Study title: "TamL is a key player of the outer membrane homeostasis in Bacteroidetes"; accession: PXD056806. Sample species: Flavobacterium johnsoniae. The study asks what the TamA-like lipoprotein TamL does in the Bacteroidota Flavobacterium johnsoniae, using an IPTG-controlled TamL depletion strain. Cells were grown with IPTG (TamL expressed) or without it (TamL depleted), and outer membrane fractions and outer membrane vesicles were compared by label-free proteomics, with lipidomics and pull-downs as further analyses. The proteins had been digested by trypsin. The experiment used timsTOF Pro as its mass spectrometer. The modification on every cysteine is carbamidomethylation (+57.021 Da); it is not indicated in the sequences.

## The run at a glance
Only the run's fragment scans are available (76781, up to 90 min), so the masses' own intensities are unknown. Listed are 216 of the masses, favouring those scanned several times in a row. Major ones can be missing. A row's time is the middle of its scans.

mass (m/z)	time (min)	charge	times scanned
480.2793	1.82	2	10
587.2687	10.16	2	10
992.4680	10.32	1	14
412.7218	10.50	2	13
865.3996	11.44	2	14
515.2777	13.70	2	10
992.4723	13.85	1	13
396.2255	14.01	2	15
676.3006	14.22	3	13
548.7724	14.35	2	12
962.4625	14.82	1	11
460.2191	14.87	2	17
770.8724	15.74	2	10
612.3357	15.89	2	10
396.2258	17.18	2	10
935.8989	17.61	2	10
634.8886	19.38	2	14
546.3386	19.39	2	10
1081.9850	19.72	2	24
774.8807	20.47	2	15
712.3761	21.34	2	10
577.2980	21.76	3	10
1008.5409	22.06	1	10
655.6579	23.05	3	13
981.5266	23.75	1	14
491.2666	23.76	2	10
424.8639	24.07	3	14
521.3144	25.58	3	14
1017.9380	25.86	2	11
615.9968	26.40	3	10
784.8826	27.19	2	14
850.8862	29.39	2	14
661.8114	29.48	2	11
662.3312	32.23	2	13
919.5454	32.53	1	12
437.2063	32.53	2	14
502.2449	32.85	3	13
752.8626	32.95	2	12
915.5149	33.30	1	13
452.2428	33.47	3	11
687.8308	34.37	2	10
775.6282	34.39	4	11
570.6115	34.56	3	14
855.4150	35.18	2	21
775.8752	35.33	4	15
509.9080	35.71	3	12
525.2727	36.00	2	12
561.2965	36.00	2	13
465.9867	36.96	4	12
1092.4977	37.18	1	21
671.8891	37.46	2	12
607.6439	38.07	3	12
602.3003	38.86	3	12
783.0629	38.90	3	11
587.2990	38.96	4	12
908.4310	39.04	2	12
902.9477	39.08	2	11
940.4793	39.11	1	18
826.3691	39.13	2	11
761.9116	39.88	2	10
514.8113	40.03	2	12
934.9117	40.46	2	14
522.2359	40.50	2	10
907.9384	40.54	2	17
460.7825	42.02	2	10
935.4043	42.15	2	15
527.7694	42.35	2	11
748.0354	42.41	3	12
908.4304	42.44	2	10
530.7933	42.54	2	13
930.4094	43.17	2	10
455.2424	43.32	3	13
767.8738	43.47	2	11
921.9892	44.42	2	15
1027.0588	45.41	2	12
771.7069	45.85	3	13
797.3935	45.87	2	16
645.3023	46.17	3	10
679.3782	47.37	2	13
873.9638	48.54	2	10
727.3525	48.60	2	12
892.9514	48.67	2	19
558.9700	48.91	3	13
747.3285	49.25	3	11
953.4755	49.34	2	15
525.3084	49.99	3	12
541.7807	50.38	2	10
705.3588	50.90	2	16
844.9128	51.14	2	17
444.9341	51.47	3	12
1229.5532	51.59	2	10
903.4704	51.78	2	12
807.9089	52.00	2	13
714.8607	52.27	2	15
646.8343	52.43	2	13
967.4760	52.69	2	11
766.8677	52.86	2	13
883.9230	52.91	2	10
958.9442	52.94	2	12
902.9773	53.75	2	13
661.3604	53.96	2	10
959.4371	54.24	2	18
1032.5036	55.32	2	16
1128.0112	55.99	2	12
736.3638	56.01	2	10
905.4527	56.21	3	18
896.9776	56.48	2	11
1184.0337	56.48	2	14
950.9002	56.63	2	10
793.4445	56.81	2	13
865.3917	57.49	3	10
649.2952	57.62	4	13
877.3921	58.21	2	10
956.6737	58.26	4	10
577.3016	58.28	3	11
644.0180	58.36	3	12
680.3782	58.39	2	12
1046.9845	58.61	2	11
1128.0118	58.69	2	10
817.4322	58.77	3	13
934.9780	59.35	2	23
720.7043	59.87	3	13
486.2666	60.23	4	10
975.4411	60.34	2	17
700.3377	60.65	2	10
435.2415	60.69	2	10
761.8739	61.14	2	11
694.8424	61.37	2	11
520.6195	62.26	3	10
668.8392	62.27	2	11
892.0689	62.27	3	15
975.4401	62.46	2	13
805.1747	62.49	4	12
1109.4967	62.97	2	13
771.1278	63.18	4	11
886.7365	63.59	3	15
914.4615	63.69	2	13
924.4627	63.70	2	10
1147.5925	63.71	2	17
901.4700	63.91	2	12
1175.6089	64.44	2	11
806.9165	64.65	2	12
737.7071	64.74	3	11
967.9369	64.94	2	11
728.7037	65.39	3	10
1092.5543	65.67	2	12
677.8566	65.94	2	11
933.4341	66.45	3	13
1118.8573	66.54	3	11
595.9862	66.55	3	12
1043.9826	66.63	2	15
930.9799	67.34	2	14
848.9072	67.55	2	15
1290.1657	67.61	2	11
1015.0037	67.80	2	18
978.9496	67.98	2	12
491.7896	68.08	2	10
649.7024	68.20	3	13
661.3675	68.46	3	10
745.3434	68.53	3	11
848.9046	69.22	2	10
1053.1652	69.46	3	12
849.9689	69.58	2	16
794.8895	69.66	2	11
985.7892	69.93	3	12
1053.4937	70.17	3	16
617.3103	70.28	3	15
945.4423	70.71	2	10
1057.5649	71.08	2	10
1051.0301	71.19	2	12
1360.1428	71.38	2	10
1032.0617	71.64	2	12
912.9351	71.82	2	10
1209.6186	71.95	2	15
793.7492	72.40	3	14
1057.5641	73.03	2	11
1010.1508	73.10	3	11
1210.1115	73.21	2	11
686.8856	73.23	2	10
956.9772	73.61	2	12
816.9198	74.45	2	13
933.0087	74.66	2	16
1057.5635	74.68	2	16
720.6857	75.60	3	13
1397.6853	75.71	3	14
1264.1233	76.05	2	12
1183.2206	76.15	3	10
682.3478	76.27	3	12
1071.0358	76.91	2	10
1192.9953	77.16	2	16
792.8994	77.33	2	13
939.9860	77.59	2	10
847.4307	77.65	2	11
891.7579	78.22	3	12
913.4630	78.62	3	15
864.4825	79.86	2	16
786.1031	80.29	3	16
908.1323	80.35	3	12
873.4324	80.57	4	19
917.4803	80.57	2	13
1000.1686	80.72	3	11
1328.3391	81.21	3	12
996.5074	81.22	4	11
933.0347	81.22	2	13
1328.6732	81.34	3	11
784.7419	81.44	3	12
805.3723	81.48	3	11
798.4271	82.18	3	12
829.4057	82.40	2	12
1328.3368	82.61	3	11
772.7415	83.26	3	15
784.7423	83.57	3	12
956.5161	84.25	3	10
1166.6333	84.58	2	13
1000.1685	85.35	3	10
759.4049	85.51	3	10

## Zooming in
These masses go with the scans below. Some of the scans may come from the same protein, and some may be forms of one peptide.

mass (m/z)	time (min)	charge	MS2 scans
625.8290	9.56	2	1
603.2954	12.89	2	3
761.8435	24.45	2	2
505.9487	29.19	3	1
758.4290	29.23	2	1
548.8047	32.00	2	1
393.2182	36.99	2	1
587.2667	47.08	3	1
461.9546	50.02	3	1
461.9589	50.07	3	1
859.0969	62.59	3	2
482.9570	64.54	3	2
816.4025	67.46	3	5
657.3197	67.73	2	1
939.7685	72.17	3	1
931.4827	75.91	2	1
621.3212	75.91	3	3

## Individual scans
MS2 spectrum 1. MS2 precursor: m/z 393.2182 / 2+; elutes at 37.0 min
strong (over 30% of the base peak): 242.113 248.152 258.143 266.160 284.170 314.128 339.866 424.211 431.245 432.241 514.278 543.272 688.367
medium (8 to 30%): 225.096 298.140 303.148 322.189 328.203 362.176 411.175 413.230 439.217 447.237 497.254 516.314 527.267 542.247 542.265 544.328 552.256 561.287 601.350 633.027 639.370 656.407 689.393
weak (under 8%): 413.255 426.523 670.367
Peptide candidates:
* PSGIFHK [0.99]
From: Adenylosuccinate synthetase (purA, A5FHR3)
Peak assignments: b3+ (242.113), internal SGI (258.143), y2-H2O+ (266.160), y2+ (284.170), y3-H2O+ (413.230), y3+ (431.245), y4+ (544.328), y5+ (601.350), y6-H2O+ (670.367), y6+ (688.367)

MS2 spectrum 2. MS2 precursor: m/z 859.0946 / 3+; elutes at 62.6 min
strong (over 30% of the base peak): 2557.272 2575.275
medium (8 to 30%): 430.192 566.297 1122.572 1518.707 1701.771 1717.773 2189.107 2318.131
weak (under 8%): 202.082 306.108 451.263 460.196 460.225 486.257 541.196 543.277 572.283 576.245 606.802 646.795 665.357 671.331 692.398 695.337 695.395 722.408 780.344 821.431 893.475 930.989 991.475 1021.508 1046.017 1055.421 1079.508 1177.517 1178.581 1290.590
Peptide candidates:
* EKEVNDLYSVYITEAEGTTGTKK [0.90]
From: DUF4407 domain-containing protein (Fjoh_1369, A5FK71)
Peak assignments: b4+ (486.257), y7+ (692.398), y8+ (821.431), y17++ (930.989), b8+ (991.475), y10+ (1021.508), y11+ (1122.572), y20+ (2189.107), y21+ (2318.131), p+ (2575.275)

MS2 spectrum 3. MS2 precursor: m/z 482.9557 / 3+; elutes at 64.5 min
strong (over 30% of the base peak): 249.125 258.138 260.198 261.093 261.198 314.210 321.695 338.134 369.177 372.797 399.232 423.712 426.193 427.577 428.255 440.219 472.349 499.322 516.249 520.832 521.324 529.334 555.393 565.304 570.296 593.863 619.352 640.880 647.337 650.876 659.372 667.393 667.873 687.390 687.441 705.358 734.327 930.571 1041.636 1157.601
Peptide candidates:
* IFEKEINTVLLK [0.99]
From: DUF4407 domain-containing protein (Fjoh_1369, A5FK71)
Peak assignments: y2+ (260.198), internal TVL (314.210), y4+ (472.349), y9++ (529.334), y5-H2O+ (555.393), y10++ (593.863), b5+ (647.337), b11++ (650.876), y11++ (667.393), y6+ (687.441)

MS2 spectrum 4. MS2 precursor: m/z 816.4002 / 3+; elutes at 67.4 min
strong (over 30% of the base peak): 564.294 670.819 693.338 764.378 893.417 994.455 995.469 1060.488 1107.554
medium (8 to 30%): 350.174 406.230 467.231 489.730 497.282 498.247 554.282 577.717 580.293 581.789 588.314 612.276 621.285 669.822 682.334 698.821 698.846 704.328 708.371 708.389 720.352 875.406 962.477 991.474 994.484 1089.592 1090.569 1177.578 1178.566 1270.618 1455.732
Relative to scan 2, this peptide measures about 128.08 Da lighter. Recurring here: that scan's b8+. Shifted by that mass: that scan's y8+ to 693.338 (y7+ here), y10+ to 893.417 (y9+ here).
Peptide candidates:
* EKEVNDLYSVYITEAEGTTGTK [0.90]
From: DUF4407 domain-containing protein (Fjoh_1369, A5FK71)
Peak assignments: internal YSV (350.174), y4+ (406.230), y11++ (554.282), y6+ (564.294), b10-H2O++ (580.293), b11++ (670.819), y7+ (693.338), y14-NH3++ (720.352), y8+ (764.378), y9-H2O+ (875.406), y9+ (893.417), b8+ (991.474), y10+ (994.455), b9-H2O+ (1060.488), y11+ (1107.554), b10+ (1177.578), y12+ (1270.618)

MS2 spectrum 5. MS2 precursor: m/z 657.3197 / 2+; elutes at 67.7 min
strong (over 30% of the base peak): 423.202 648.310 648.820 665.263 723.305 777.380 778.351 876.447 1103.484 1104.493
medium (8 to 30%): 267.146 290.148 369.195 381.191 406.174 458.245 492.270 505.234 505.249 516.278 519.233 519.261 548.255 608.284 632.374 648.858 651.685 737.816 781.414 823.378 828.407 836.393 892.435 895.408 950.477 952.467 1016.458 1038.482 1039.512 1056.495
Peptide candidates:
* QFFILCSGADR [0.99]
From: DUF4407 domain-containing protein (Fjoh_1369, A5FK71)
Peak assignments: y2+ (290.148), b3-NH3+ (406.174), b3+ (423.202), y5+ (505.234), b4-NH3+ (519.261), p-H2O++ (648.310), y6+ (665.263), y7+ (778.351)

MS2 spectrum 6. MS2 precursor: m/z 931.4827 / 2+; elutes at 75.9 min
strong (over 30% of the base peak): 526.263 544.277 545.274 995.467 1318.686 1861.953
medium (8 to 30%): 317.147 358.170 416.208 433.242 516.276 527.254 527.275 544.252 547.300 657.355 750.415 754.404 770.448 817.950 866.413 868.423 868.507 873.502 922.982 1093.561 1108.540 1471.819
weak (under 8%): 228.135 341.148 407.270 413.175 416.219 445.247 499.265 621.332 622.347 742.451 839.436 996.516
Peptide candidates:
* VSQTQPIIEGFDGLMAR [0.90]
From: DUF4407 domain-containing protein (Fjoh_1369, A5FK71)
Peak assignments: internal SQT (317.147), internal QTQ (358.170), b4+ (416.219), a5+ (516.276), b5-H2O+ (526.263), b5-NH3+ (527.254), b5+ (544.277), y5+ (547.300), internal PIIEGF (657.355), b7+ (754.404), y8+ (866.413), p-NH3++ (922.982), y9+ (995.467), y10+ (1108.540), y12+ (1318.686), p+ (1861.953)

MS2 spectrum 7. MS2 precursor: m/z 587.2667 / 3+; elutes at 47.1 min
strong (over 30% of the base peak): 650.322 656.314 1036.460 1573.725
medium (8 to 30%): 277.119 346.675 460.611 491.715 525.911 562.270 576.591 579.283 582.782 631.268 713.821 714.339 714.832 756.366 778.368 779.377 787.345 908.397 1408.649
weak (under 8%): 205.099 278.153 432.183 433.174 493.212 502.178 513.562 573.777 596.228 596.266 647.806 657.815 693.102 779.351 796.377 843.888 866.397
Peptide candidates:
* GEFDFKQEEAETAMK [0.99]
From: DUF4407 domain-containing protein (Fjoh_1369, A5FK71)
Peak assignments: internal EF (277.119), y2+ (278.153), internal ETAM (433.174), y10-H2O++ (573.777), y5+ (579.283), y10++ (582.782), b5+ (596.228), y11-NH3++ (647.806), y6+ (650.322), y11++ (656.314), y12++ (713.821), y13-H2O++ (778.368), y7+ (779.351), y8+ (908.397), y9+ (1036.460), y12-H2O+ (1408.649), y13+ (1573.725)

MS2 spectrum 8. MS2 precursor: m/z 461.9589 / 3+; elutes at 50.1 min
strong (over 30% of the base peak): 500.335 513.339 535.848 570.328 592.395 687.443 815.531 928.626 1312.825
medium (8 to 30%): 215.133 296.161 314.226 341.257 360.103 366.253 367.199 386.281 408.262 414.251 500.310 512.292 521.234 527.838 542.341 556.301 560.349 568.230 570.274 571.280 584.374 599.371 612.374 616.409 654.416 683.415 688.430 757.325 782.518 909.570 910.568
Peptide candidates:
* AEIAALKADILKK [0.99]
From: DUF4407 domain-containing protein (Fjoh_1369, A5FK71)
Peak assignments: b3-H2O+ (296.161), b4-H2O+ (367.199), y9++ (500.335), y10++ (535.848), y11++ (592.395), y5-NH3+ (599.371), y5+ (616.409), y6+ (687.443), y7+ (815.531), y8+ (928.626), y12+ (1312.825)

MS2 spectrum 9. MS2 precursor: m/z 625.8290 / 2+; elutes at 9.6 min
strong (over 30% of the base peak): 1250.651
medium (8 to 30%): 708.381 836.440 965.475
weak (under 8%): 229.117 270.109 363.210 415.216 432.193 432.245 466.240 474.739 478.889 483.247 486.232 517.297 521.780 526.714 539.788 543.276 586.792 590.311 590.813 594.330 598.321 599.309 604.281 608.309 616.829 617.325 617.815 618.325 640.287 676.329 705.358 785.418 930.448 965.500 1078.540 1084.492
Peptide candidates:
* ATLEQNKYQR [0.99]
From: DUF4407 domain-containing protein (Fjoh_1369, A5FK71)
Peak assignments: b4+ (415.216), y3+ (466.240), b8++ (474.739), y7++ (483.247), y8++ (539.788), b5+ (543.276), y9++ (590.311), y4+ (594.330), p-H2O++ (616.829), p-NH3++ (617.325), b6-NH3+ (640.287), y5+ (708.381), b7+ (785.418), y6+ (836.440), y7+ (965.475), p+ (1250.651)

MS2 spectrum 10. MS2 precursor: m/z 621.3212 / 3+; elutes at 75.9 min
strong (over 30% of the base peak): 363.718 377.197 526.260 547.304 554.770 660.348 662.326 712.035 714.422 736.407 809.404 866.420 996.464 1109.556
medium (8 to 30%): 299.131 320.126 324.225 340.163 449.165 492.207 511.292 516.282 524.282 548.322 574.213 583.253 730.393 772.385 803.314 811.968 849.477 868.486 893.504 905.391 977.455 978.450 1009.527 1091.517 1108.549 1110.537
The same neutral mass as scan 6, at another charge and at about the same time. Recurring here: scan 6's y5+, y8+ and y10+.
Peptide candidates:
* VSQTQPIIEGFDGLMAR [0.90]
From: DUF4407 domain-containing protein (Fjoh_1369, A5FK71)
Peak assignments: internal GFD (320.126), y3+ (377.197), internal EGFD (449.165), b5-H2O+ (526.260), y5+ (547.304), y10++ (554.770), y6+ (662.326), b7-H2O+ (736.407), y7+ (809.404), b8-H2O+ (849.477), y8+ (866.420), y9-H2O+ (977.455), y9-NH3+ (978.450), y10-NH3+ (1091.517), y10+ (1108.549)

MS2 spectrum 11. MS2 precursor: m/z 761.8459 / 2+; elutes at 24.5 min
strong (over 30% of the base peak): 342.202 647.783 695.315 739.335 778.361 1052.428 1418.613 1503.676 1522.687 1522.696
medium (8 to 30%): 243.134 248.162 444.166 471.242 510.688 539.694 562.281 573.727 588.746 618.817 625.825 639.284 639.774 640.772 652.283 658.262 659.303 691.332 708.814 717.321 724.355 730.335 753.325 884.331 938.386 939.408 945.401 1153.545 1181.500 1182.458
Peptide candidates:
* DILENCSEGEQTK [0.90]
From: DUF4407 domain-containing protein (Fjoh_1369, A5FK71)
Peak assignments: y2+ (248.162), b3+ (342.202), b4+ (471.242), y5+ (562.281), y11++ (647.783), y6+ (691.332), y12-H2O++ (695.315), p-NH3++ (753.325), y7+ (778.361), y8+ (938.386), y9+ (1052.428)

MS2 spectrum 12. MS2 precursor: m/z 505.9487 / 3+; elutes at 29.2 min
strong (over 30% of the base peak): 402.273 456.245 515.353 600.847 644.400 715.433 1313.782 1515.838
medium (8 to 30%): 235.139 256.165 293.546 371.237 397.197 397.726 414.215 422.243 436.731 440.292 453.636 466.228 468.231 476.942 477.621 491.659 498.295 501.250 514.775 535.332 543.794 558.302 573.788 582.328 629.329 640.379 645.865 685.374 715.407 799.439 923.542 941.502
Peptide candidates:
* SDLDKNKAEIAALK [0.99]
From: DUF4407 domain-containing protein (Fjoh_1369, A5FK71)
Peak assignments: internal IAA (256.165), y4+ (402.273), b8++ (436.731), y13+++ (476.942), b9++ (501.250), y5+ (515.353), y11++ (600.847), y6+ (644.400), b13++ (685.374), y7+ (715.433), y12+ (1313.782), p+ (1515.838)

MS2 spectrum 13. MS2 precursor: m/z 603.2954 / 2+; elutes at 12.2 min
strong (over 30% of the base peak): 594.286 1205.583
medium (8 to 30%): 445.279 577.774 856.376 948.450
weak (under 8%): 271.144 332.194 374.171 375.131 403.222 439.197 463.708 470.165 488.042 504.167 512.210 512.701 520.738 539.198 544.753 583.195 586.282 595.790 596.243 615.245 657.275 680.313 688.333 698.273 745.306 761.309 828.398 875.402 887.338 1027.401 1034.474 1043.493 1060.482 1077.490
Peptide candidates:
* EKNEMELANK [0.90]
From: DUF4407 domain-containing protein (Fjoh_1369, A5FK71)
Peak assignments: y3+ (332.194), internal MEL (374.171), internal NEM (375.131), y4+ (445.279), p-H2O++ (594.286), b5-NH3+ (615.245), y6-NH3+ (688.333), b6+ (761.309), b7-H2O+ (856.376), y8+ (948.450), p+ (1205.583)

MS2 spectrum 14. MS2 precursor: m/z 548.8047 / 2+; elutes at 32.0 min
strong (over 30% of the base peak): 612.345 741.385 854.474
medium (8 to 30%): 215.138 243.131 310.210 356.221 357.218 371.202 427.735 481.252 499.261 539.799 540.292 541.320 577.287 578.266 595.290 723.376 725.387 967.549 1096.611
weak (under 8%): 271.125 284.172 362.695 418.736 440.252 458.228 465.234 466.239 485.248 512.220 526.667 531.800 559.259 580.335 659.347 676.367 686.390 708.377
Peptide candidates:
* ELLELQSHK [0.99]
From: DUF4407 domain-containing protein (Fjoh_1369, A5FK71)
Peak assignments: a2+ (215.138), b2+ (243.131), y2+ (284.172), b3+ (356.221), y3+ (371.202), y7-H2O++ (418.736), y7++ (427.735), internal LQSH (466.239), y4-H2O+ (481.252), y4+ (499.261), p-H2O++ (539.799), p-NH3++ (540.292), b5-H2O+ (580.335), y5+ (612.345), y6-H2O+ (723.376), y6+ (741.385), y7+ (854.474), y8+ (967.549)

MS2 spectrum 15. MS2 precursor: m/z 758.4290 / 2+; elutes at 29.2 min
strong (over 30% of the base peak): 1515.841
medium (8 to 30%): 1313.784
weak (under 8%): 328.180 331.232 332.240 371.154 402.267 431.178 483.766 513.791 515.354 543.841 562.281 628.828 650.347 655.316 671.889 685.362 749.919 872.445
Same neutral mass as scan 12, in a different charge state and at about the same time. Recurring here: that scan's b13++, y4+, y5+ and y12+.
Peptide candidates:
* SDLDKNKAEIAALK [0.90]
From: DUF4407 domain-containing protein (Fjoh_1369, A5FK71)
Peak assignments: y3+ (331.232), y4+ (402.267), b4+ (431.178), y5+ (515.354), b12++ (628.828), b6-H2O+ (655.316), b13++ (685.362), p-NH3++ (749.919), b8+ (872.445), y12+ (1313.784), p+ (1515.841)

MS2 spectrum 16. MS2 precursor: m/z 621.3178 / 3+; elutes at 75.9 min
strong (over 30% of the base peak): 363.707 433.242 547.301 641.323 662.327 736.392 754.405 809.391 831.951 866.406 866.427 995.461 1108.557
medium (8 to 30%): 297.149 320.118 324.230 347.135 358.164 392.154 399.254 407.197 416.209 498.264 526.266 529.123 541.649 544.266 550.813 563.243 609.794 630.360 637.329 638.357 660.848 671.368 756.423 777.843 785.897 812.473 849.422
Same precursor as scan 10 and at about the same time. Shared peaks include that scan's y5+, y6+, y7+, y8+ and y10+.
Peptide candidates:
* VSQTQPIIEGFDGLMAR [0.99]
From: DUF4407 domain-containing protein (Fjoh_1369, A5FK71)
Peak assignments: b4+ (416.209), b5-H2O+ (526.266), b5+ (544.266), y5+ (547.301), b6+ (641.323), y6+ (662.327), b7-H2O+ (736.392), b7+ (754.405), y7+ (809.391), y8+ (866.427), y9+ (995.461), y10+ (1108.557)

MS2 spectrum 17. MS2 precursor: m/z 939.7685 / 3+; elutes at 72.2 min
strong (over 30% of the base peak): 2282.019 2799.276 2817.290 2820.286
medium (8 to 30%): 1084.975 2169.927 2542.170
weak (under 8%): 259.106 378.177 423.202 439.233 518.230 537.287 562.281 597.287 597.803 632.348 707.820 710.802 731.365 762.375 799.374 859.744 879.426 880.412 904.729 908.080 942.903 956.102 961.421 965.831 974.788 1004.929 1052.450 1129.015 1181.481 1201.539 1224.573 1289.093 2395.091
Peptide candidates:
* QFFILCSGADRDILENCSEGEQTK [0.90]
From: DUF4407 domain-containing protein (Fjoh_1369, A5FK71)
Peak assignments: b2-NH3+ (259.106), b3+ (423.202), y5+ (562.281), b5-NH3+ (632.348), b13++ (762.375), b7-NH3+ (879.426), y17++ (961.421), y18++ (1004.929), y9+ (1052.450), y19++ (1084.975), y10+ (1181.481), y20+ (2282.019), y21+ (2395.091), y22+ (2542.170), p+ (2817.290)

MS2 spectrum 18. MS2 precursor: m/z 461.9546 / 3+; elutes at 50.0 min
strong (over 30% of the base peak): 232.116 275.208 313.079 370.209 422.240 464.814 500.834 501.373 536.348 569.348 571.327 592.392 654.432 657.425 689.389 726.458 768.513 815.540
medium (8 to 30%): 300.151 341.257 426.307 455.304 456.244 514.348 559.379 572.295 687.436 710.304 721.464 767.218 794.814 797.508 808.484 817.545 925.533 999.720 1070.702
Same precursor as scan 8 and at about the same time. Shared peaks include that scan's y6+, y7+ and y11++.
Peptide candidates:
* AEIAALKADILKK [0.99]
From: DUF4407 domain-containing protein (Fjoh_1369, A5FK71)
Peak assignments: y2+ (275.208), b5+ (456.244), y8++ (464.814), y4+ (501.373), y11++ (592.392), y6+ (687.436), y7+ (815.540), y10+ (1070.702)

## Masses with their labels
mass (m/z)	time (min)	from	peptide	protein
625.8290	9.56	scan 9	ATLEQNKYQR	DUF4407 domain-containing protein (A5FK71)
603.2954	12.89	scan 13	EKNEMELANK	DUF4407 domain-containing protein (A5FK71)
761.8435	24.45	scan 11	DILENCSEGEQTK	DUF4407 domain-containing protein (A5FK71)
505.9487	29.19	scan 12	SDLDKNKAEIAALK	DUF4407 domain-containing protein (A5FK71)
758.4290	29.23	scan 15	SDLDKNKAEIAALK	DUF4407 domain-containing protein (A5FK71)
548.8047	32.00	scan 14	ELLELQSHK	DUF4407 domain-containing protein (A5FK71)
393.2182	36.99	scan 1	PSGIFHK	purA
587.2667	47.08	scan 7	GEFDFKQEEAETAMK	DUF4407 domain-containing protein (A5FK71)
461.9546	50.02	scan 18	AEIAALKADILKK	DUF4407 domain-containing protein (A5FK71)
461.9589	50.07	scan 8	AEIAALKADILKK	DUF4407 domain-containing protein (A5FK71)
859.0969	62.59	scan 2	EKEVNDLYSVYITEAEGTTGTKK	DUF4407 domain-containing protein (A5FK71)
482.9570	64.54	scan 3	IFEKEINTVLLK	DUF4407 domain-containing protein (A5FK71)
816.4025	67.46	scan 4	EKEVNDLYSVYITEAEGTTGTK	DUF4407 domain-containing protein (A5FK71)
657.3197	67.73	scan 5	QFFILCSGADR	DUF4407 domain-containing protein (A5FK71)
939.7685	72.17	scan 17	QFFILCSGADRDILENCSEGEQTK	DUF4407 domain-containing protein (A5FK71)
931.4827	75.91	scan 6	VSQTQPIIEGFDGLMAR	DUF4407 domain-containing protein (A5FK71)
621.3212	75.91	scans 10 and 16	VSQTQPIIEGFDGLMAR	DUF4407 domain-containing protein (A5FK71)

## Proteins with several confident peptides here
- Scans 2, 3, 4, 5, 6, 7, 8, 9, 10, 11, 12, 13, 14, 15, 16, 17 and 18: 13 peptides of DUF4407 domain-containing protein (Fjoh_1369, A5FK71). These scans cover residues 4-27, 117-138, 147-189, 239-255, 291-315 and 349-357 of its 366 residues.